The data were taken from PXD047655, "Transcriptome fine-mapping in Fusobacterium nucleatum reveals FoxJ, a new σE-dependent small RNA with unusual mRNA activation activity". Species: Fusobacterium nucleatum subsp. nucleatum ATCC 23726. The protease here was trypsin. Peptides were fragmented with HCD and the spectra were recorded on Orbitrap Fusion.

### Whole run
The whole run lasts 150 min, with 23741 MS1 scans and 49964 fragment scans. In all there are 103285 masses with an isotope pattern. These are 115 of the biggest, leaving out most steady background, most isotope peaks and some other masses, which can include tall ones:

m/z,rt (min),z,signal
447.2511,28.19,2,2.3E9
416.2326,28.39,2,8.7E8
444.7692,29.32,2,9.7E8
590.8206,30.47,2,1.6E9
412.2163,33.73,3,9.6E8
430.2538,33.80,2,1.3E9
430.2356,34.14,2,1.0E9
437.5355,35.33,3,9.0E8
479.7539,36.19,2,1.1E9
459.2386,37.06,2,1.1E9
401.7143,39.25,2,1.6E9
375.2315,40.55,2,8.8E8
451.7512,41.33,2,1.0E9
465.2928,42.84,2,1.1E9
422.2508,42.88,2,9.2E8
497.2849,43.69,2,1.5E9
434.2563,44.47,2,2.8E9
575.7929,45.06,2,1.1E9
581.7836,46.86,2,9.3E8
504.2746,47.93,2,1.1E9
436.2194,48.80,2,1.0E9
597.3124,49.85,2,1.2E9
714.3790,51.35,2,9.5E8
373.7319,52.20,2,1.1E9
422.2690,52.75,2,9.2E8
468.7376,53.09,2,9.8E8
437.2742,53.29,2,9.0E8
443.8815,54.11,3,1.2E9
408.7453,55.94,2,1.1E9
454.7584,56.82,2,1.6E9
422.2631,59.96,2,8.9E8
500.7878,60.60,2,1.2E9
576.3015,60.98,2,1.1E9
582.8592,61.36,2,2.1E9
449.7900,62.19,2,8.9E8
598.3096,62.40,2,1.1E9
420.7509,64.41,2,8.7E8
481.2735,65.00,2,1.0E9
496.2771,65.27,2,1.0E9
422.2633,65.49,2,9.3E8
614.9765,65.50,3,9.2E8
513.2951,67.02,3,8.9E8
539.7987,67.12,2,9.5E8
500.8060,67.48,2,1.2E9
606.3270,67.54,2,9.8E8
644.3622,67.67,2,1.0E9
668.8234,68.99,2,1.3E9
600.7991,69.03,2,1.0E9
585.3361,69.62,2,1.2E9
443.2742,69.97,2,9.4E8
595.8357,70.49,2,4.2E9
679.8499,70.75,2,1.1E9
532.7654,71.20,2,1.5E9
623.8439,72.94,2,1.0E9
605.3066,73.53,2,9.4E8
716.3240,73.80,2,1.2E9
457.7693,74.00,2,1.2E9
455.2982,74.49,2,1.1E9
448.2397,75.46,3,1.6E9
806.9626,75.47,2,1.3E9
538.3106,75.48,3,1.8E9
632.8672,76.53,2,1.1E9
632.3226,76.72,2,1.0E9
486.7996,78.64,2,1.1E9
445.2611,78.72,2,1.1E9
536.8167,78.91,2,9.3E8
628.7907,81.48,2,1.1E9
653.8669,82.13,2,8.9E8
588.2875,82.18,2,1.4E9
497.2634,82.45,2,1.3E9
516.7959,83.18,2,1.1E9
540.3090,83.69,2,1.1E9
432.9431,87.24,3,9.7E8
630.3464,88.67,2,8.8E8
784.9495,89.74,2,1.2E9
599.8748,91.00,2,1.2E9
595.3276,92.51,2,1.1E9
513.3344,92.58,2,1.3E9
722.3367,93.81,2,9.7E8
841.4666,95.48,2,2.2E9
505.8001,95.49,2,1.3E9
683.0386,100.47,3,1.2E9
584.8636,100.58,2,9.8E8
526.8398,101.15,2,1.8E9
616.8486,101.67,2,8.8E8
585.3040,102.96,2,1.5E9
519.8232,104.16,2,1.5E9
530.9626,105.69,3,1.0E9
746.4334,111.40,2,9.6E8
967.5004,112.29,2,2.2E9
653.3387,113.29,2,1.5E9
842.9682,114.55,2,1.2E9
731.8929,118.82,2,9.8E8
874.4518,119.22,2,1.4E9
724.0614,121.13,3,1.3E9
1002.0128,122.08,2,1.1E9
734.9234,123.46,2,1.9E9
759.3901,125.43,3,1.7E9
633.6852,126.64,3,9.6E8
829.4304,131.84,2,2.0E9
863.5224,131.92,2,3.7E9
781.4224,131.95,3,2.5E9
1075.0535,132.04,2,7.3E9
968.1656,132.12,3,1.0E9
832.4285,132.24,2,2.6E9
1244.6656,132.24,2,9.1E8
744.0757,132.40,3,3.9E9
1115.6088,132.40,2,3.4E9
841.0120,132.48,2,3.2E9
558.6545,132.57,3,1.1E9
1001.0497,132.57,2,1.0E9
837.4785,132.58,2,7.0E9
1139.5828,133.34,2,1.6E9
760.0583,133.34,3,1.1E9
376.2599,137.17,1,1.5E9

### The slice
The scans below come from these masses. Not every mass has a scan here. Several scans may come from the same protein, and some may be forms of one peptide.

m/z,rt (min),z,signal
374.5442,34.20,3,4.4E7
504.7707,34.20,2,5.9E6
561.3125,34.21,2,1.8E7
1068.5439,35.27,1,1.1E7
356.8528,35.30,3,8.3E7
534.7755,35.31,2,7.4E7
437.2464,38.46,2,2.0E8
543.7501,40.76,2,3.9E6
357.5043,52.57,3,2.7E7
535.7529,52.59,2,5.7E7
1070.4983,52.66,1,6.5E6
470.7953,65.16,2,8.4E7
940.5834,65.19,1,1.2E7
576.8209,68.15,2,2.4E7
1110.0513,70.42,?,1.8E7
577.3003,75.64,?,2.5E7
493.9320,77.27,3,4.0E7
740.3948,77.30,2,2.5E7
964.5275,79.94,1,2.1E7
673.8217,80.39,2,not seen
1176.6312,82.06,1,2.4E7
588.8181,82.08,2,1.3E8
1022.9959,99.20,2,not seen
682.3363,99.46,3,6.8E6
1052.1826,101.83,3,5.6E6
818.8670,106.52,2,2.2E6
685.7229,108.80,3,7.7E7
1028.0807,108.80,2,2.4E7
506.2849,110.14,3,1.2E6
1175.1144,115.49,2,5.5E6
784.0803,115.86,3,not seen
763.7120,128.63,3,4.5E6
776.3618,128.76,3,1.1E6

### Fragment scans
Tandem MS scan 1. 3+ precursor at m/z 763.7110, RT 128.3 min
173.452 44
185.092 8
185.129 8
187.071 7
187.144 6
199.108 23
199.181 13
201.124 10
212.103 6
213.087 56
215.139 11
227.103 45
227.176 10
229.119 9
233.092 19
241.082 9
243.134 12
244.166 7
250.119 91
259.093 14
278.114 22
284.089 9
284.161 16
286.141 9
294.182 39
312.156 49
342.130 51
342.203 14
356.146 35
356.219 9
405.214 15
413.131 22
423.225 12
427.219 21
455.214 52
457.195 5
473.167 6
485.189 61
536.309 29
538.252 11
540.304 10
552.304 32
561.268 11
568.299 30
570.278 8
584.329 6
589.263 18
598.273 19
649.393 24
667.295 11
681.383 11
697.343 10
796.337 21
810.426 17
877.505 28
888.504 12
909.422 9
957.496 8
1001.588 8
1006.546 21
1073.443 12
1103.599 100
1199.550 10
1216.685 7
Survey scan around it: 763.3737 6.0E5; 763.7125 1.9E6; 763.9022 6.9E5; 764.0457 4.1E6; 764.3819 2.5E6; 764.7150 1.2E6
Explained peaks:
294.18  y2 +FK
423.23  y3 +E
536.31  y4 +L
649.39  y5 +I
877.51  y7 +DI
1006.55  y8 +E
1103.60  y9 +P
552.30  y9++
1216.69  y10 +L
278.11  b2 +NY
589.26  b5 +PDV
1073.44  b9
405.21  y3-H2O
473.17  b4-NH3
250.12  a2
561.27  a5
312.16  internal PDV
342.13  internal PED
342.20  internal DII
356.15  internal PEE
356.22  internal ILE
455.21  internal VPEE
485.19  internal PEEE
538.25  internal PDVPE
568.30  internal PEDII
598.27  internal PEEEL
667.30  internal PDVPEE
681.38  internal PEDIIL
Proposed peptide: NYPDVPEEELPEDIILEFK 0.99
From: Polyribonucleotide nucleotidyltransferase (pnp, Q8RIA1)

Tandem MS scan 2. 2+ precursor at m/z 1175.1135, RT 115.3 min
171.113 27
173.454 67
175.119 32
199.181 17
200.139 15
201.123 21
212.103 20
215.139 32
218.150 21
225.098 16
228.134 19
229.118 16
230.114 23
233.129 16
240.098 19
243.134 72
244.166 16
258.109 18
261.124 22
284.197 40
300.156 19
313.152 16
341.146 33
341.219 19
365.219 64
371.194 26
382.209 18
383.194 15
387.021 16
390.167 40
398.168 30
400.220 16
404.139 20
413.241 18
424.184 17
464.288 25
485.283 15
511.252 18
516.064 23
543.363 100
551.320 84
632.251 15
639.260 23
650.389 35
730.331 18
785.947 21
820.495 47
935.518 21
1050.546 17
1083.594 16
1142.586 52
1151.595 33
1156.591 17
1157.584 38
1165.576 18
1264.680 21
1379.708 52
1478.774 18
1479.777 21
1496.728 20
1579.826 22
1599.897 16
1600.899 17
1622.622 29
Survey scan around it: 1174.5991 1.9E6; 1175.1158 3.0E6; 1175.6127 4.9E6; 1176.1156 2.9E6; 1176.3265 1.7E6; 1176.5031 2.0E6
Explained peaks:
218.15  y2 +AK
365.22  y3 +F
464.29  y4 +V
551.32  y5 +S
650.39  y6 +V
820.50  y8 +GL
935.52  y9 +D
1050.55  y10 +D
1151.60  y11 +T
1264.68  y12 +I
1379.71  y13 +D
1478.77  y14 +V
1579.83  y15 +T
171.11  b2 +GI
284.20  b3 +I
413.24  b4 +E
200.14  y2-H2O
201.12  y2-NH3
212.10  internal TGA-H2O
230.11  internal TGA
371.19  internal IEQ
1479.78  y14 isotope
Proposed peptide: GIIEQTGATVDITDDGLVSVFAK 0.99
From: Polyribonucleotide nucleotidyltransferase (pnp, Q8RIA1)

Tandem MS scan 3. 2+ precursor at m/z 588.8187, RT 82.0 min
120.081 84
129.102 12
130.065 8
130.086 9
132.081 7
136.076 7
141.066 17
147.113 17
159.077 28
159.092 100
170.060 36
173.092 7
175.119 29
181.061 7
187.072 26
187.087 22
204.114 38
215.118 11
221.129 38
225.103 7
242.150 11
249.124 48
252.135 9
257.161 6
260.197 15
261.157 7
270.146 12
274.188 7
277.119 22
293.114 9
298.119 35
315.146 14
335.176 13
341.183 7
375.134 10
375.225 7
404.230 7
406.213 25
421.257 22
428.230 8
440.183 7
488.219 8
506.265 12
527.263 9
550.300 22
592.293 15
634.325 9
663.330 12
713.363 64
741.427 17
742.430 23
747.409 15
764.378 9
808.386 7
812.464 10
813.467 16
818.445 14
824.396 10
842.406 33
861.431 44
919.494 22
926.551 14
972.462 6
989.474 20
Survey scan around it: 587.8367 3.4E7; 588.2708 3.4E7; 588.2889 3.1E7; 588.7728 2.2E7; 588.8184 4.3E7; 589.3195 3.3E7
Explained peaks:
147.11  y1 +K
260.20  y2 +I
375.23  y3 +D
506.27  y4 +M
634.33  y5 +Q
747.41  y6 +L
818.45  y7 +A
919.49  y8 +T
129.10  y1-H2O
130.09  y1-NH3
341.18  b4-H2O
Proposed peptide: SGITALQMDIK 0.90
From: Polyribonucleotide nucleotidyltransferase (pnp, Q8RIA1)
Probable co-eluting peptide: WQPTAWAGMK/2 at m/z 588.29, with b2 315.15, y3 335.18, y4 406.21, y5 592.29, y6 663.33, y7 764.38, y8 861.43

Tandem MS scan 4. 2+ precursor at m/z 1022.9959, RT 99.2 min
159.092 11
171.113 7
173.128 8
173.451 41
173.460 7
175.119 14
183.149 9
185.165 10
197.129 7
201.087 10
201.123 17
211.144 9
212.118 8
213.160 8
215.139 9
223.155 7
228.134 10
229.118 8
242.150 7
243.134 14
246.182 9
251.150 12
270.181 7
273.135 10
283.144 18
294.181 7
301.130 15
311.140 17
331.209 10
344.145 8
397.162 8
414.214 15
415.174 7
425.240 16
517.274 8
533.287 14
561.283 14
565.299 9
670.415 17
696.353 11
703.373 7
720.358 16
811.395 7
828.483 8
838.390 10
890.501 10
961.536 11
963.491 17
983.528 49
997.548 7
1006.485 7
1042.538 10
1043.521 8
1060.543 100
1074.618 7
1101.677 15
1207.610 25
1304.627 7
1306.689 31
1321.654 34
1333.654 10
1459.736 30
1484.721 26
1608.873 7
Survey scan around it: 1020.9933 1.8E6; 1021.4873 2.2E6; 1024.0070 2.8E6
Explained peaks:
175.12  y1 +R
331.21  y3 +VG
517.27  y5 +GE
703.37  y7 +SV
963.49  y9 +PY
1060.54  y10 +P
1207.61  y11 +F
1321.65  y12 +N
1484.72  y13 +Y
811.40  y14++ +H
311.14  b2 +FY
561.28  b4 +LH
838.39  b6 +YN
1042.54  y10-H2O
1043.52  y10-NH3
1304.63  y12-NH3
283.14  a2
533.29  a4
414.21  internal YLH
415.17  internal HYN
Proposed peptide: FYLHYNFPPYSVGEVGR 0.99
From: Polyribonucleotide nucleotidyltransferase (pnp, Q8RIA1)

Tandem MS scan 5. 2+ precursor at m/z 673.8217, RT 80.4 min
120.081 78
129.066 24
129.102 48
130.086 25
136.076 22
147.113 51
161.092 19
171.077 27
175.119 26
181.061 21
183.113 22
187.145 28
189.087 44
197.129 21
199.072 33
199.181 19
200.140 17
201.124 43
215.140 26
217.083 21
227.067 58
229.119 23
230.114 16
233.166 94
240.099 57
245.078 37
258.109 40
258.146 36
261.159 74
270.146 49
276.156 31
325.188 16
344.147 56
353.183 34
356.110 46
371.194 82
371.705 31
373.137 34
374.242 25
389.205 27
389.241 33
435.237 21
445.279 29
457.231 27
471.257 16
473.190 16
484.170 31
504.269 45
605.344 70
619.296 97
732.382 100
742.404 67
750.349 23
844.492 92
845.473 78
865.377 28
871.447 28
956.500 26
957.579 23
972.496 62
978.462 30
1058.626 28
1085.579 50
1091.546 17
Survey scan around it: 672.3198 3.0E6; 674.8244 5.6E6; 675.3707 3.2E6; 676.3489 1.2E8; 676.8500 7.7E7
Explained peaks:
147.11  y1 +K
276.16  y2 +E
389.24  y3 +L
504.27  y4 +D
619.30  y5 +D
732.38  y6 +I
845.47  y7 +L
245.08  b2 +ED
129.10  y1-H2O
130.09  y1-NH3
258.15  y2-H2O
956.50  y8-NH3
227.07  b2-H2O
356.11  b3-H2O
484.17  b4-H2O
217.08  a2
344.15  internal IDD
353.18  internal EQL-H2O
371.19  internal EQL
373.14  internal DEQ
457.23  internal LIDD
473.19  internal DDLE
Proposed peptide: EDEQLIDDLEK 0.99
From: Polyribonucleotide nucleotidyltransferase (pnp, Q8RIA1)
Probable co-eluting peptide: STVTIGLTQALNK/2 at m/z 673.39, with b2 189.09, y2 261.16, y3 374.24, b4 389.21, y4 445.28, y8 844.49, y9 957.58, y10 1058.63

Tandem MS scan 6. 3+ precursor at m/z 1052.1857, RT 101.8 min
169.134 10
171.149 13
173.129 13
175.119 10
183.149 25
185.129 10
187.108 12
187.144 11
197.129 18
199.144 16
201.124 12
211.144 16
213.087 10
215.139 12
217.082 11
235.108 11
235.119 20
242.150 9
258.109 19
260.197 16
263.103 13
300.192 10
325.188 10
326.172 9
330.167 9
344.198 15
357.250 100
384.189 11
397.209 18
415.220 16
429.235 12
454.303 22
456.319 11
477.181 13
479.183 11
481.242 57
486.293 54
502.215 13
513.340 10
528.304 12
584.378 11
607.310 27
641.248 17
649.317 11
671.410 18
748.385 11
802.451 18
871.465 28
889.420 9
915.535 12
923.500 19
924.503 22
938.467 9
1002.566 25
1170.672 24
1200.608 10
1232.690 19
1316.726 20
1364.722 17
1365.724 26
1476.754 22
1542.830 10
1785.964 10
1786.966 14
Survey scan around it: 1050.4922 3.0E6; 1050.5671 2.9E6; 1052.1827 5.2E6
Explained peaks:
260.20  y2 +IK
357.25  y3 +P
456.32  y4 +V
513.34  y5 +G
584.38  y6 +A
671.41  y7 +S
802.45  y8 +M
915.54  y9 +L
1002.57  y10 +S
1316.73  y14
1476.75  y15 +C[+57.0215]
199.14  b2 +VV
415.22  b4 +SE
528.30  b5 +I
397.21  b4-H2O
171.15  a2
325.19  internal AGVP
330.17  internal SEI
429.24  internal VSEI
Proposed peptide: VVSEITESN[+0.9840]GSSSQASIC[+57.0215]GGSLSLMSAGVPIK isolated at M+1 0.70 / VVSEITESNGSSSQASIC[+57.0215]GGSLSLMSAGVPIK isolated at M+2 0.15
From: Polyribonucleotide nucleotidyltransferase (pnp, Q8RIA1)

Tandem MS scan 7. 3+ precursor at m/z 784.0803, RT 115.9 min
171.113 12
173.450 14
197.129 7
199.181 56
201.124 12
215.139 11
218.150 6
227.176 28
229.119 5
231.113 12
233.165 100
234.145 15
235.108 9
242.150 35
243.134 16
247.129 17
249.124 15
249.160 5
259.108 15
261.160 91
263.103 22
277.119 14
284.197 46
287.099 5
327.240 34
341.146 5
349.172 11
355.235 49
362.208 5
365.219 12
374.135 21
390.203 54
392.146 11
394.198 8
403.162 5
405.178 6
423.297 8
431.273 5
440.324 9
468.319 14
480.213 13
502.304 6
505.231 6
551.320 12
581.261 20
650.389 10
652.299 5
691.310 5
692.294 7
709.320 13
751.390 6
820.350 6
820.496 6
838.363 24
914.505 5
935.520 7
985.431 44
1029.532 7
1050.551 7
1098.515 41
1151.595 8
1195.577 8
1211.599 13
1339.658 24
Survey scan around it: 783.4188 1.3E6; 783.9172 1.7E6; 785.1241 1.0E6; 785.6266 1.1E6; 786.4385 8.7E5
Explained peaks:
218.15  y2 +AK
365.22  y3 +F
551.32  y5 +SV
650.39  y6 +V
820.50  y8 +GL
935.52  y9 +D
1050.55  y10 +D
1151.60  y11 +T
171.11  b2 +GI
284.20  b3 +I
201.12  y2-NH3
Proposed peptide: GIIEQTGATVDITDDGLVSVFAK isolated at M+1 0.90
From: Polyribonucleotide nucleotidyltransferase (pnp, Q8RIA1)

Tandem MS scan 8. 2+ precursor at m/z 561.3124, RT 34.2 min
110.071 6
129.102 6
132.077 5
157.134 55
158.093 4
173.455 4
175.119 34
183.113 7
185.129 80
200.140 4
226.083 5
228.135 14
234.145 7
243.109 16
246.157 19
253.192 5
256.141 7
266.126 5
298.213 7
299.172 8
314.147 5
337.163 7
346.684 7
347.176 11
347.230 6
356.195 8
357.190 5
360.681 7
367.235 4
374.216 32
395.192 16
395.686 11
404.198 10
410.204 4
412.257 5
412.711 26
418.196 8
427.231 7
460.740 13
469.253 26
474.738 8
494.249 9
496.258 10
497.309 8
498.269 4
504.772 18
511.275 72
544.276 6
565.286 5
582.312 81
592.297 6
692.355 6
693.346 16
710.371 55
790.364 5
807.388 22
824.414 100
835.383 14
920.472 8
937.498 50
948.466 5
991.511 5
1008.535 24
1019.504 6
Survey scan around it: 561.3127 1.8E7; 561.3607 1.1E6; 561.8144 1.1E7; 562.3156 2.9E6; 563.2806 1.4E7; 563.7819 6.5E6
Explained peaks:
175.12  y1 +R
246.16  y2 +A
374.22  y3 +Q
511.28  y4 +H
582.31  y5 +A
710.37  y6 +Q
824.41  y7 +N
412.71  y7++
937.50  y8 +L
469.25  y8++
1008.54  y9 +A
504.77  y9++
185.13  b2 +IA
298.21  b3 +L
412.26  b4 +N
158.09  y1-NH3
357.19  y3-NH3
494.25  y4-NH3
565.29  y5-NH3
693.35  y6-NH3
347.18  y6-NH3++
807.39  y7-NH3
404.20  y7-NH3++
920.47  y8-NH3
460.74  y8-NH3++
991.51  y9-NH3
496.26  y9-NH3++
157.13  a2
200.14  internal LN-CO
228.14  internal LN
243.11  internal NQ
266.13  internal HQ
299.17  internal ALN
314.15  internal NQA
337.16  internal QAH
356.20  internal LNQ
427.23  internal ALNQ
110.07  immonium H
Proposed peptide: IALNQAHQAR 0.99
From: Polyribonucleotide nucleotidyltransferase (pnp, Q8RIA1)

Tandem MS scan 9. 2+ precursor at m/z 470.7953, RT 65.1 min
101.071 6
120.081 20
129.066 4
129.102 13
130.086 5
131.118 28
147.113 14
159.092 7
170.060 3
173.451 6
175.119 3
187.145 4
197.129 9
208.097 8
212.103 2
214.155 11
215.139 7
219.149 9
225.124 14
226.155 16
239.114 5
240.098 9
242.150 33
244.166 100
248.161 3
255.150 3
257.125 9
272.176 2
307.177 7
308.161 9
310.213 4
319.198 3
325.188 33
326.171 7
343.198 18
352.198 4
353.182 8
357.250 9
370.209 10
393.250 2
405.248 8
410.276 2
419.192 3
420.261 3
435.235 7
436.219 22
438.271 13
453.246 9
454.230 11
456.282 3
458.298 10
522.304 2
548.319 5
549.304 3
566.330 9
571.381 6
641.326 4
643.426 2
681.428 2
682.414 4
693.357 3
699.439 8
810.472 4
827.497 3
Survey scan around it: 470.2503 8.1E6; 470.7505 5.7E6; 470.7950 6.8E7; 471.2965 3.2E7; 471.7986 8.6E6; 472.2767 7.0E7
Explained peaks:
147.11  y1 +K
244.17  y2 +P
357.25  y3 +I
458.30  y4 +T
571.38  y5 +I
699.44  y6 +Q
827.50  y7 +Q
242.15  b2 +IQ
370.21  b3 +Q
129.10  y1-H2O
130.09  y1-NH3
226.16  y2-H2O
681.43  y6-H2O
682.41  y6-NH3
810.47  y7-NH3
405.25  y7-H2O++
225.12  b2-NH3
352.20  b3-H2O
353.18  b3-NH3
566.33  b5-H2O
214.16  a2
187.15  internal IT-CO
197.13  internal IT-H2O
215.14  internal IT
257.13  internal QQ
325.19  internal QIT-H2O
343.20  internal QIT
456.28  internal QITI
101.07  immonium Q
Proposed peptide: IQQITIPK 0.99
From: Polyribonucleotide nucleotidyltransferase (pnp, Q8RIA1)

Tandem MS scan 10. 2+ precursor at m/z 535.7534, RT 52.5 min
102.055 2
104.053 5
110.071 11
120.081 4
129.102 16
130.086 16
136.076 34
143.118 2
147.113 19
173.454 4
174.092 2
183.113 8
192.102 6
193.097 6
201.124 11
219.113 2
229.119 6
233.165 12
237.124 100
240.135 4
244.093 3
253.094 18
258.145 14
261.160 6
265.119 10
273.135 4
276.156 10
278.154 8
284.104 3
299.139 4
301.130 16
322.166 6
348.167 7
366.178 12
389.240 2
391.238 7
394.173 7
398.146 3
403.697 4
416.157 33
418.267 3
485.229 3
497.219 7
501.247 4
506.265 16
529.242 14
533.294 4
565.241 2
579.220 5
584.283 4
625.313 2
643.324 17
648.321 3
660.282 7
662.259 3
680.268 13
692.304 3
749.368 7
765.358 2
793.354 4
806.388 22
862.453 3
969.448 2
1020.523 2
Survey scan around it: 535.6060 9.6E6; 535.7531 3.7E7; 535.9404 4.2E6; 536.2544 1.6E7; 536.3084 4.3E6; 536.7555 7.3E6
Explained peaks:
147.11  y1 +K
278.15  y2 +M
391.24  y3 +L
506.27  y4 +D
643.32  y5 +H
322.17  y5++
806.39  y6 +Y
403.70  y6++
969.45  y7 +Y
485.23  y7++
265.12  b2 +TY
565.24  b4 +YH
680.27  b5 +D
793.35  b6 +L
129.10  y1-H2O
130.09  y1-NH3
625.31  y5-H2O
662.26  b5-H2O
237.12  a2
765.36  a6
201.12  internal DL-CO
229.12  internal DL
253.09  internal HD
273.14  internal YH-CO
301.13  internal YH
366.18  internal HDL
416.16  internal YHD
497.22  internal HDLM
529.24  internal YHDL
579.22  internal YYHD
104.05  immonium M
110.07  immonium H
136.08  immonium Y
Proposed peptide: TYYHDLMK 0.99
From: Polyribonucleotide nucleotidyltransferase (pnp, Q8RIA1)

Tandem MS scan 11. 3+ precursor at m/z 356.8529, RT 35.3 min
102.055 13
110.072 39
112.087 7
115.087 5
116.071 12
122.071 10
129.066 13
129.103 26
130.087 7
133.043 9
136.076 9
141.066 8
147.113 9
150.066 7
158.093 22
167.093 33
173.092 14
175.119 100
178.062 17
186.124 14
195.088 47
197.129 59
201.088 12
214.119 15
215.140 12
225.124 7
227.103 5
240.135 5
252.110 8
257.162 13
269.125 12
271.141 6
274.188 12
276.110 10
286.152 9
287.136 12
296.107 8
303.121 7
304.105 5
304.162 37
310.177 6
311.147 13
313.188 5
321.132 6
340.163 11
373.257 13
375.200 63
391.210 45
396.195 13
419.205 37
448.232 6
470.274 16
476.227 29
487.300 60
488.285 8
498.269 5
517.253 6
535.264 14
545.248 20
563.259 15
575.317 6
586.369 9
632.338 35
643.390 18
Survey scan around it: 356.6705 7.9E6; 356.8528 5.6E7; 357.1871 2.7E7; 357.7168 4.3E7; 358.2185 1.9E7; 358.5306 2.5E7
Explained peaks:
175.12  y1 +R
304.16  y2 +E
375.20  y3 +A
488.29  y4 +L
575.32  y5 +S
632.34  y6 +G
158.09  y1-NH3
286.15  y2-H2O
287.14  y2-NH3
470.27  y4-H2O
225.12  b2-H2O
419.21  b4-H2O
476.23  b5-H2O
563.26  b6-H2O
102.06  a1
215.14  a2
167.09  internal GH-CO
173.09  internal AE-CO
195.09  internal GH
201.09  internal AE
252.11  internal GHG
110.07  immonium H
112.09  immonium R-NH3
Proposed peptide: ELGHGSLAER 0.99
From: Polyribonucleotide nucleotidyltransferase (pnp, Q8RIA1)
Probable co-eluting peptide: AGVNVVR/2 at m/z 357.72, with b2 129.07, y2 274.19, y3 373.26, y4 487.30, y5 586.37, y6 643.39

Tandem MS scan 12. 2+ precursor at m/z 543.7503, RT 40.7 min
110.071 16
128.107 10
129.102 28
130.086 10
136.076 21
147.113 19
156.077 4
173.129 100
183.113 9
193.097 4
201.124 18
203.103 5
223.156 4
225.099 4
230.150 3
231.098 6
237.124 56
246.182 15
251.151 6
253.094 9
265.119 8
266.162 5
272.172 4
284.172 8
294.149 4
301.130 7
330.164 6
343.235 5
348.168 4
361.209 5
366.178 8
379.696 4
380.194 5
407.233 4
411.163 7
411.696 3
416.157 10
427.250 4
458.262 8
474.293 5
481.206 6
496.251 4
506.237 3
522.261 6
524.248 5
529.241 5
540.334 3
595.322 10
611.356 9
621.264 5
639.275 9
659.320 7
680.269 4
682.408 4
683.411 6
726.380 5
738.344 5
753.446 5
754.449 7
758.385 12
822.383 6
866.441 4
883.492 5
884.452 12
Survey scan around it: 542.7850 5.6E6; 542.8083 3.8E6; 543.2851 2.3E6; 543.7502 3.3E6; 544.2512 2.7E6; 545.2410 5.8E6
Against scan 10, this peptide measures about 15.99 Da heavier. The peaks in common include scan 10's b2, b5 and y1. Moved by the same mass, divided by the ion's charge: scan 10's y2 to 294.15, y3 to 407.23, y4 to 522.26, y5 to 659.32, y5++ to 330.16.
Explained peaks:
147.11  y1 +K
294.15  y2 +M[+15.9949]
407.23  y3 +L
522.26  y4 +D
659.32  y5 +H
330.16  y5++
822.38  y6 +Y
411.70  y6++
265.12  b2 +TY
680.27  b5 +YHD
129.10  y1-H2O
130.09  y1-NH3
230.15  y2-CH4SO
343.24  y3-CH4SO
458.26  y4-CH4SO
595.32  y5-CH4SO
758.39  y6-CH4SO
379.70  y6-CH4SO++
237.12  a2
366.18  internal HDL
416.16  internal YHD
529.24  internal YHDL
110.07  immonium H
136.08  immonium Y
Proposed peptide: TYYHDLM[+15.9949]K 0.99
From: Polyribonucleotide nucleotidyltransferase (pnp, Q8RIA1)

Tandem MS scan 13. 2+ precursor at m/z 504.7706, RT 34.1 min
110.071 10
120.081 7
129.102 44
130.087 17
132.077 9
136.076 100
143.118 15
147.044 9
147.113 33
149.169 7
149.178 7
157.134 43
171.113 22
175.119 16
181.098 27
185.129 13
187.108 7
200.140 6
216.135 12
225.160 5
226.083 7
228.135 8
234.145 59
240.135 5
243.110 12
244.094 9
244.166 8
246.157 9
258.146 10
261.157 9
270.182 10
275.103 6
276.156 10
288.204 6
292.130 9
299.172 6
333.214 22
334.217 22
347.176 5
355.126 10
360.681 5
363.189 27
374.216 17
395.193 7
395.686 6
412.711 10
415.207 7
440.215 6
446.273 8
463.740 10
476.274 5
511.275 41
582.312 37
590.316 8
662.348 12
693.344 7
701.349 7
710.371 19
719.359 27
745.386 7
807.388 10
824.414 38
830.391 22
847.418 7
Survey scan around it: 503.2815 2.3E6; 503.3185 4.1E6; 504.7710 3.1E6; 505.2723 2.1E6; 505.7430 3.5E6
Against scan 8, the neutral mass is about 113.08 Da lighter. The two peak together, so the shorter may have broken off the longer in the ion source. Shared peaks include scan 8's y1, y2, y3, y4, y5, y6, y7 and y7++. Shifted by that mass: that scan's b3 to 185.13 (b2 here), b4 to 299.17 (b3 here).
Explained peaks:
175.12  y1 +R
246.16  y2 +A
374.22  y3 +Q
511.28  y4 +H
582.31  y5 +A
710.37  y6 +Q
824.41  y7 +N
412.71  y7++
185.13  b2 +AL
299.17  b3 +N
693.34  y6-NH3
347.18  y6-NH3++
807.39  y7-NH3
157.13  a2
110.07  immonium H
Proposed peptide: ALNQAHQAR 0.99
From: Polyribonucleotide nucleotidyltransferase (pnp, Q8RIA1)

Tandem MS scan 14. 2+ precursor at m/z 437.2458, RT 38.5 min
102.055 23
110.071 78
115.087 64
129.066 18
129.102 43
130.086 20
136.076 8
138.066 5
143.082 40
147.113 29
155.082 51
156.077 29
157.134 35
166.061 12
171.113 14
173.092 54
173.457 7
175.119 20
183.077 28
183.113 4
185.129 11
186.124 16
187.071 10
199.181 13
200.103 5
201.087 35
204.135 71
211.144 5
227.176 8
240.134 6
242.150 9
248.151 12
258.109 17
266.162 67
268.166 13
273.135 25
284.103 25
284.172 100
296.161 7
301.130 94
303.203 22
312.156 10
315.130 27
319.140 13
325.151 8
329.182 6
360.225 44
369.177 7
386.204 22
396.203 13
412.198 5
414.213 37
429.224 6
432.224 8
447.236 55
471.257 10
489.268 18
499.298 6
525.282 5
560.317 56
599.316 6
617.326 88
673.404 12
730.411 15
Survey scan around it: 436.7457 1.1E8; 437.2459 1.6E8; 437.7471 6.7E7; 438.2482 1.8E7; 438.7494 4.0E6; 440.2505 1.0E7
Explained peaks:
147.11  y1 +K
284.17  y2 +H
447.24  y3 +Y
560.32  y4 +L
673.40  y5 +I
201.09  b2 +EA
129.10  y1-H2O
130.09  y1-NH3
266.16  y2-H2O
429.22  y3-H2O
183.08  b2-H2O
296.16  b3-H2O
102.06  a1
173.09  a2
414.21  internal LYH
110.07  immonium H
136.08  immonium Y
Proposed peptide: EAILYHK 0.99
From: Polyribonucleotide nucleotidyltransferase (pnp, Q8RIA1)

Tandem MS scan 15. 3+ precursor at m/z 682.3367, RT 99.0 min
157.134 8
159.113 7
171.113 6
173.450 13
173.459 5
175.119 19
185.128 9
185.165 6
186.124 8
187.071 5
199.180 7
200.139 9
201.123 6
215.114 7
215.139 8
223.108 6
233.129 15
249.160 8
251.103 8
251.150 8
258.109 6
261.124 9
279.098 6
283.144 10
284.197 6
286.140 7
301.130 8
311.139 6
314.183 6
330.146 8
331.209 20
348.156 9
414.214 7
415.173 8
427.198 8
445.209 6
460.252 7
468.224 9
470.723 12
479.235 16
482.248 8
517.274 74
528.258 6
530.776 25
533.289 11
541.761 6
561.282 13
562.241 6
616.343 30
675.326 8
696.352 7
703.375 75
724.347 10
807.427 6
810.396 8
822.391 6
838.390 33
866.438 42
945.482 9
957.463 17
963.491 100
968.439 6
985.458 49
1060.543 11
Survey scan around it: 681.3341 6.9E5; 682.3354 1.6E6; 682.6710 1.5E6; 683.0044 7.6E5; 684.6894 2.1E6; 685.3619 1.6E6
The same neutral mass as scan 4, in a different charge state and at about the same time. Recurring here: scan 4's b4, b6, y1, y3, y5, y7, y9 and y10.
Explained peaks:
175.12  y1 +R
331.21  y3 +VG
460.25  y4 +E
517.27  y5 +G
616.34  y6 +V
703.38  y7 +S
866.44  y8 +Y
963.49  y9 +P
482.25  y9++
1060.54  y10 +P
530.78  y10++
311.14  b2 +FY
561.28  b4 +LH
724.35  b5 +Y
838.39  b6 +N
985.46  b7 +F
541.76  b8++ +P
215.11  y2-NH3
314.18  y3-NH3
945.48  y9-H2O
968.44  b7-NH3
283.14  a2
533.29  a4
696.35  a5
810.40  a6
957.46  a7
187.07  internal GE
223.11  internal YS-CO
233.13  internal PY-CO
251.10  internal YS
251.15  internal LH
261.12  internal PY
286.14  internal VGE
301.13  internal HY
330.15  internal PYS-H2O
348.16  internal PYS
414.21  internal YLH
415.17  internal HYN
445.21  internal PPYS
528.26  internal LHYN
562.24  internal HYNF
Proposed peptide: FYLHYNFPPYSVGEVGR 0.99
From: Polyribonucleotide nucleotidyltransferase (pnp, Q8RIA1)

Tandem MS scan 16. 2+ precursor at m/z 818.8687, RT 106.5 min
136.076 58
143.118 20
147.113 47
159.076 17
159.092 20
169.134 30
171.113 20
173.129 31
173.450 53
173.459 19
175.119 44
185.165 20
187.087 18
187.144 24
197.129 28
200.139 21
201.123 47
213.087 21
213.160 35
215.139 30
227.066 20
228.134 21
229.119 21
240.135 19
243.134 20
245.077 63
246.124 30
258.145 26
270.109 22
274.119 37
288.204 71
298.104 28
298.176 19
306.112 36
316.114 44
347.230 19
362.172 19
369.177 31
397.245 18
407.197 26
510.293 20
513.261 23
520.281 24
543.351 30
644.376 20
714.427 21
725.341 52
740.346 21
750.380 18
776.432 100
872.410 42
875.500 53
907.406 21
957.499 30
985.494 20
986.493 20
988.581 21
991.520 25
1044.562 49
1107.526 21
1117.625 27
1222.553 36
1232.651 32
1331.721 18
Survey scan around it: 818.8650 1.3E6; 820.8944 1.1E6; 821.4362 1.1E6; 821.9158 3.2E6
Explained peaks:
147.11  y1 +K
407.20  y3 +ME
520.28  y4 +L
907.41  y7 +EEE
1107.53  y9 +SL
1222.55  y10 +D
245.08  b2 +ED
316.11  b3 +A
258.15  y2-H2O
227.07  b2-H2O
298.10  b3-H2O
Proposed peptide: EDAVDSLEEELMEK 0.99
From: Polyribonucleotide nucleotidyltransferase (pnp, Q8RIA1)

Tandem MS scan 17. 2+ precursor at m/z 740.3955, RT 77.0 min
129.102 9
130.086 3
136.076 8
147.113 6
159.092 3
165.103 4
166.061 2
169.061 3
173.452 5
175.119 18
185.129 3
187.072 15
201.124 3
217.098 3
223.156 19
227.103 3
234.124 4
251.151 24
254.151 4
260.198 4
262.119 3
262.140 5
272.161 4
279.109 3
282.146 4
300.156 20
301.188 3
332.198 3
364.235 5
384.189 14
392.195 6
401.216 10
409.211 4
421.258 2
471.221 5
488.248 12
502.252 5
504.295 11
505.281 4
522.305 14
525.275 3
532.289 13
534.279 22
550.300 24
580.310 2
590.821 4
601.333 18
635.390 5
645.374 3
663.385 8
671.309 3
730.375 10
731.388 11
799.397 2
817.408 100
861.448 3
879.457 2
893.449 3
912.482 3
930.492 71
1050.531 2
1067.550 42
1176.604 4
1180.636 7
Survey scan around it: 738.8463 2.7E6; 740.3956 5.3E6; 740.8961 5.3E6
Explained peaks:
175.12  y1 +R
401.22  y3 +PE
488.25  y4 +S
601.33  y5 +I
730.38  y6 +E
817.41  y7 +S
409.21  y7++
930.49  y8 +I
1067.55  y9 +H
534.28  y9++
1180.64  y10 +L
590.82  y10++
187.07  b2 +EG
300.16  b3 +L
550.30  b5 +LH
663.39  b6 +I
332.20  b6++
879.46  b8 +SE
384.19  y3-NH3
471.22  y4-NH3
799.40  y7-H2O
912.48  y8-H2O
1050.53  y9-NH3
525.28  y9-H2O++
169.06  b2-H2O
282.15  b3-H2O
532.29  b5-H2O
645.37  b6-H2O
861.45  b8-H2O
272.16  a3
522.31  a5
635.39  a6
731.39  prec-H2O++
201.12  internal IS
223.16  internal LH-CO
227.10  internal PE
251.15  internal LH
364.24  internal LLH
421.26  internal GLLH
Proposed peptide: EGLLHISEISPER 0.99
From: Polyribonucleotide nucleotidyltransferase (pnp, Q8RIA1)

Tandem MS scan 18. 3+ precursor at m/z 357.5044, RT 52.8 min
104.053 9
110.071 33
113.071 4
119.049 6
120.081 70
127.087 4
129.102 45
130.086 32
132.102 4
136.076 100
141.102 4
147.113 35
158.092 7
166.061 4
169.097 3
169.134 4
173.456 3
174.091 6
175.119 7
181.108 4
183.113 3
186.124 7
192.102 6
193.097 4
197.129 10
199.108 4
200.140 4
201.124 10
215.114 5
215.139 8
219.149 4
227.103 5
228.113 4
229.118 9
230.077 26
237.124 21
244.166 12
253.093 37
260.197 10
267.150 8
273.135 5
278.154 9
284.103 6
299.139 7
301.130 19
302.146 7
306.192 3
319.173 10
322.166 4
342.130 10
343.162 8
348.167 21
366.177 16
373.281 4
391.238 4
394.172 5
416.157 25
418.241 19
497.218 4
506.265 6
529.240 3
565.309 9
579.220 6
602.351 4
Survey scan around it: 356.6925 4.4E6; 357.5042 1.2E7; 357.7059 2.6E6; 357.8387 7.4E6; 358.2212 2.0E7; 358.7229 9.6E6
The same neutral mass as scan 10, in a different charge state and at about the same time. Shared peaks include that scan's y1, y2, y3, y4 and y5++.
Explained peaks:
147.11  y1 +K
278.15  y2 +M
391.24  y3 +L
506.27  y4 +D
322.17  y5++ +H
215.11  y5+++
129.10  y1-H2O
130.09  y1-NH3
237.12  a2
366.18  internal HDL
416.16  internal YHD
497.22  internal HDLM
529.24  internal YHDL
579.22  internal YYHD
104.05  immonium M
110.07  immonium H
136.08  immonium Y
Proposed peptide: TYYHDLMK 0.99
From: Polyribonucleotide nucleotidyltransferase (pnp, Q8RIA1)

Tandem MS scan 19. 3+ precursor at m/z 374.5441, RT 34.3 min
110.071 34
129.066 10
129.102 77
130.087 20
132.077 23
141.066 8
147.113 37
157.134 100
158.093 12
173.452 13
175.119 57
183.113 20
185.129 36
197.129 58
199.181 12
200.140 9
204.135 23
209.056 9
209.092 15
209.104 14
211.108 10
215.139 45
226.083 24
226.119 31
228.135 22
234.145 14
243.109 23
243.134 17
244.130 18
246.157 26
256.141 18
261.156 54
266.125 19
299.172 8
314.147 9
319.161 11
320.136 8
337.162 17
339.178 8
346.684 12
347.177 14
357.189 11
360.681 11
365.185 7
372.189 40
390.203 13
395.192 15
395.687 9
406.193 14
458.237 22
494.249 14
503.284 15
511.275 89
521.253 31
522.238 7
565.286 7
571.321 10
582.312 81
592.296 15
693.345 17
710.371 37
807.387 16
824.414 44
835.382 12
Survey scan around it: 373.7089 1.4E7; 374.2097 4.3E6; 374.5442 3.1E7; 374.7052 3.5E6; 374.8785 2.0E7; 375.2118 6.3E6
Same neutral mass as scan 8, in a different charge state and at about the same time. The peaks in common include that scan's b2, y1, y2, y4, y5, y6 and y7.
Explained peaks:
175.12  y1 +R
246.16  y2 +A
511.28  y4 +HQ
256.14  y4++
582.31  y5 +A
710.37  y6 +Q
824.41  y7 +N
185.13  b2 +IA
158.09  y1-NH3
357.19  y3-NH3
494.25  y4-NH3
565.29  y5-NH3
693.35  y6-NH3
347.18  y6-NH3++
807.39  y7-NH3
157.13  a2
299.17  internal ALN
314.15  internal NQA
337.16  internal QAH
110.07  immonium H
Proposed peptide: IALNQAHQAR 0.99
From: Polyribonucleotide nucleotidyltransferase (pnp, Q8RIA1)

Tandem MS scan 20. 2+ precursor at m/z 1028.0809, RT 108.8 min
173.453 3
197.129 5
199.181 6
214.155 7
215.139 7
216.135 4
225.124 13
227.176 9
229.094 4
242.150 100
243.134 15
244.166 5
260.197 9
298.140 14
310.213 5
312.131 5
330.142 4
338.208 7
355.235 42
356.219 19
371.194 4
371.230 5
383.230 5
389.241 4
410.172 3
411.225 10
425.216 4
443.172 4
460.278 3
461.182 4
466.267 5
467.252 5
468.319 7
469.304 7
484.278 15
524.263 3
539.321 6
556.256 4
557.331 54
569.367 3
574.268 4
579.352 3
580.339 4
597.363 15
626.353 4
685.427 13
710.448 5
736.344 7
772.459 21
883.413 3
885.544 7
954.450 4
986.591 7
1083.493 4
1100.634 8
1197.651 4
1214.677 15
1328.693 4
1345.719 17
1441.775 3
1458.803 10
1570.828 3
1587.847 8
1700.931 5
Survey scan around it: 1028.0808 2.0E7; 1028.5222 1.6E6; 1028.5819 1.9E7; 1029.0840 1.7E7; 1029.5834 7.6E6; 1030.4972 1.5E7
Explained peaks:
260.20  y2 +LK
389.24  y3 +E
460.28  y4 +A
557.33  y5 +P
685.43  y6 +K
772.46  y7 +S
885.54  y8 +I
986.59  y9 +T
1100.63  y10 +N
1214.68  y11 +N
1345.72  y12 +M
1458.80  y13 +L
1587.85  y14 +E
1700.93  y15 +L
242.15  b2 +IQ
355.24  b3 +I
468.32  b4 +L
597.36  b5 +E
710.45  b6 +L
371.23  y3-H2O
539.32  y5-H2O
1197.65  y11-NH3
1328.69  y12-NH3
1441.78  y13-NH3
1570.83  y14-NH3
225.12  b2-NH3
338.21  b3-NH3
579.35  b5-H2O
580.34  b5-NH3
214.16  a2
569.37  a5
197.13  internal TI-H2O
199.18  internal IL-CO
215.14  internal TI
216.14  internal SK
227.18  internal IL
229.09  internal NN
243.13  internal LE
298.14  internal PAE
312.13  internal NNT-H2O
330.14  internal NNT
356.22  internal ILE
411.23  internal PAEL
461.18  internal MNNT
469.30  internal ILEL
484.28  internal QILE
Proposed peptide: IQILELMNNTISKPAELK 0.99
From: Polyribonucleotide nucleotidyltransferase (pnp, Q8RIA1)

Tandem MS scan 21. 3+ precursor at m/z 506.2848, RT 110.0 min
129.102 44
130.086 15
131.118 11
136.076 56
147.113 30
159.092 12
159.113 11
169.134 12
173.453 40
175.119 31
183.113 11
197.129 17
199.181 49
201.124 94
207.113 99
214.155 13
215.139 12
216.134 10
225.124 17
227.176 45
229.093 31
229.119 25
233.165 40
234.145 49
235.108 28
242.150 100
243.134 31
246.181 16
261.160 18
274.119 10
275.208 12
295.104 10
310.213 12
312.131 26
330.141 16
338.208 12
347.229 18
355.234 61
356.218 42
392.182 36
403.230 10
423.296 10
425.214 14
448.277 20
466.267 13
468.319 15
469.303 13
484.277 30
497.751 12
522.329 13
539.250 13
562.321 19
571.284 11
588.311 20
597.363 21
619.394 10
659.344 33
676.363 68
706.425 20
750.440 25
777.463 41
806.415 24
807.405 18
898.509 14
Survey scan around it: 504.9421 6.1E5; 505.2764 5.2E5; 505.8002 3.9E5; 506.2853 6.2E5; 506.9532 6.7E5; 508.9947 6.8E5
Against scan 20, this peptide measures about 538.31 Da lighter. Recurring here: that scan's b2, b3, b4 and b5. Moved by the same mass: that scan's y6 to 147.11 (y1 here), y7 to 234.15 (y2 here), y8 to 347.23 (y3 here), y9 to 448.28 (y4 here), y10 to 562.32 (y5 here).
Explained peaks:
147.11  y1 +K
234.15  y2 +S
347.23  y3 +I
448.28  y4 +T
562.32  y5 +N
676.36  y6 +N
807.41  y7 +M
242.15  b2 +IQ
355.23  b3 +I
468.32  b4 +L
597.36  b5 +E
129.10  y1-H2O
130.09  y1-NH3
216.13  y2-H2O
225.12  b2-NH3
338.21  b3-NH3
214.16  a2
312.13  internal NNT-H2O
330.14  internal NNT
356.22  internal ILE
469.30  internal ILEL
484.28  internal QILE
Proposed peptide: IQILELMNNTISK 0.99
From: Polyribonucleotide nucleotidyltransferase (pnp, Q8RIA1)

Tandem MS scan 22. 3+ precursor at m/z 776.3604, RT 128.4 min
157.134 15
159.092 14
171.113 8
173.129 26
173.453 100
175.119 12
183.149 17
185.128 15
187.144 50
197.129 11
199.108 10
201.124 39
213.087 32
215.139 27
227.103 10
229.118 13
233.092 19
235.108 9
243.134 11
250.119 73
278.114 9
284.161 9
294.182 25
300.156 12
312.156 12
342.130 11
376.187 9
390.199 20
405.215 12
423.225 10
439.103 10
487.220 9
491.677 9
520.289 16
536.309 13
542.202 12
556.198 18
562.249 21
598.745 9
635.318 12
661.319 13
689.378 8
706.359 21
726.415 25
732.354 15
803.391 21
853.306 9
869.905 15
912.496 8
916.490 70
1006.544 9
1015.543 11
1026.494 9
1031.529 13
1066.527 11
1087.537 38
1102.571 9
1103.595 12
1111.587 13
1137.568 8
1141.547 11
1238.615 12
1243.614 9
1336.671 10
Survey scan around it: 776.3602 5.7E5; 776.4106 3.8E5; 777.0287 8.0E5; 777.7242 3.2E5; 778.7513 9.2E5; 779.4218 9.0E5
Explained peaks:
294.18  y2 +FK
423.23  y3 +E
536.31  y4 +L
1006.54  y8
1103.60  y9 +P
869.91  y14++
278.11  b2 +NY
853.31  b7
405.22  y3-H2O
250.12  a2
Proposed peptide: NYPDVPEEELPEDIILEFK with a calcium ion in place of two protons (+37.947 Da) (unlocalised) 0.40
From: Polyribonucleotide nucleotidyltransferase (pnp, Q8RIA1), if the peptide is right

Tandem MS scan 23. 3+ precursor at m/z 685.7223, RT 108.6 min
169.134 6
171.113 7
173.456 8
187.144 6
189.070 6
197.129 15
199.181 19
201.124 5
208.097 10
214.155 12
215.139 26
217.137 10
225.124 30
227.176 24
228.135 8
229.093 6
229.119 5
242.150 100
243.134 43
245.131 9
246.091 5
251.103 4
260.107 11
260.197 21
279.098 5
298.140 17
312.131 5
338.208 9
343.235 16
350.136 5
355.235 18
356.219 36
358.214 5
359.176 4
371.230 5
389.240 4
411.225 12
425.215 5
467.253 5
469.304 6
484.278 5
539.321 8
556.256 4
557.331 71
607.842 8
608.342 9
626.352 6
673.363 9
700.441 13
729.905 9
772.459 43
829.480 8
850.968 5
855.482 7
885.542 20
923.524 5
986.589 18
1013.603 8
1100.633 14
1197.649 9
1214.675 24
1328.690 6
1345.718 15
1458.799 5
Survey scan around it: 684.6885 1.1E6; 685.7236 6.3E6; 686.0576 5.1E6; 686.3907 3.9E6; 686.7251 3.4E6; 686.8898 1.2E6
Same neutral mass as scan 20, in a different charge state and at about the same time. Recurring here: that scan's y5, y7, y8, y9, y10, y11, y12 and y13.
Explained peaks:
260.20  y2 +LK
389.24  y3 +E
557.33  y5 +PA
772.46  y7 +SK
885.54  y8 +I
986.59  y9 +T
1100.63  y10 +N
1214.68  y11 +N
607.84  y11++
1345.72  y12 +M
673.36  y12++
1458.80  y13 +L
729.91  y13++
850.97  y15++ +LE
242.15  b2 +IQ
355.24  b3 +I
371.23  y3-H2O
539.32  y5-H2O
1197.65  y11-NH3
1328.69  y12-NH3
225.12  b2-NH3
338.21  b3-NH3
214.16  a2
187.14  internal TI-CO
197.13  internal TI-H2O
199.18  internal IL-CO
201.12  internal IS
215.14  internal TI
217.14  internal LM-CO
227.18  internal IL
229.09  internal NN
243.13  internal LE
245.13  internal LM
246.09  internal MN
298.14  internal PAE
356.22  internal ILE
359.18  internal LMN
411.23  internal PAEL
469.30  internal ILEL
484.28  internal QILE
608.34  y11++ isotope
Proposed peptide: IQILELMNNTISKPAELK 0.99
From: Polyribonucleotide nucleotidyltransferase (pnp, Q8RIA1)

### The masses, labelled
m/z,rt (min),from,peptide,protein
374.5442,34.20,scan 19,IALNQAHQAR,pnp
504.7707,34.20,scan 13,ALNQAHQAR,pnp
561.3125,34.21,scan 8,IALNQAHQAR,pnp
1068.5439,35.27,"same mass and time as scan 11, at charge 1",ELGHGSLAER,pnp
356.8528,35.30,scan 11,ELGHGSLAER,pnp
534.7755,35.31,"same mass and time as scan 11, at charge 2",ELGHGSLAER,pnp
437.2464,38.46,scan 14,EAILYHK,pnp
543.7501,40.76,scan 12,TYYHDLM[+15.9949]K,pnp
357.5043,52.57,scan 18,TYYHDLMK,pnp
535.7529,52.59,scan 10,TYYHDLMK,pnp
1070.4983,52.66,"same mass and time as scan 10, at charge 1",TYYHDLMK,pnp
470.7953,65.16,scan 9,IQQITIPK,pnp
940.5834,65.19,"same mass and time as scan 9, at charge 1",IQQITIPK,pnp
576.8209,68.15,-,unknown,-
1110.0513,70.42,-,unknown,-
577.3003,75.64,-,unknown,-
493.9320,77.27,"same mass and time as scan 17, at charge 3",EGLLHISEISPER,pnp
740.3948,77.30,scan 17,EGLLHISEISPER,pnp
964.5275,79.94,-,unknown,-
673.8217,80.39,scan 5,EDEQLIDDLEK,pnp
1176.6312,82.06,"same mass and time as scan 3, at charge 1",SGITALQMDIK,pnp
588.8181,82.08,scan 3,SGITALQMDIK,pnp
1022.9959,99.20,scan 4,FYLHYNFPPYSVGEVGR,pnp
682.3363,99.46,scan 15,FYLHYNFPPYSVGEVGR,pnp
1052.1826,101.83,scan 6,VVSEITESN[+0.9840]GSSSQASIC[+57.0215]GGSLSLMSAGVPIK isolated at M+1 (uncertain),pnp
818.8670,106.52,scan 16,EDAVDSLEEELMEK,pnp
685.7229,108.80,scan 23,IQILELMNNTISKPAELK,pnp
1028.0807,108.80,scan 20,IQILELMNNTISKPAELK,pnp
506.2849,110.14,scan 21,IQILELMNNTISK,pnp
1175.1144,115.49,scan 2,GIIEQTGATVDITDDGLVSVFAK,pnp
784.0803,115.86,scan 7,GIIEQTGATVDITDDGLVSVFAK isolated at M+1,pnp
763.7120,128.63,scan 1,NYPDVPEEELPEDIILEFK,pnp
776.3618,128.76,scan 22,NYPDVPEEELPEDIILEFK with a calcium ion in place of two protons (+37.947 Da) (unlocalised) (only a guess),"pnp, if the peptide is right"

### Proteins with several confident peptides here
- Scans 1, 2, 3, 4, 5, 6, 7, 8, 9, 10, 11, 12, 13, 14, 15, 16, 17, 18, 19, 20, 21 and 23: 16 peptides of Polyribonucleotide nucleotidyltransferase (pnp, Q8RIA1). These scans cover residues 271-284, 289-315, 320-326, 373-383, 389-405, 413-422, 440-471, 513-523, 534-561, 567-574, 590-612 and 658-670 of its 703 residues. Scan 22 may belong here too.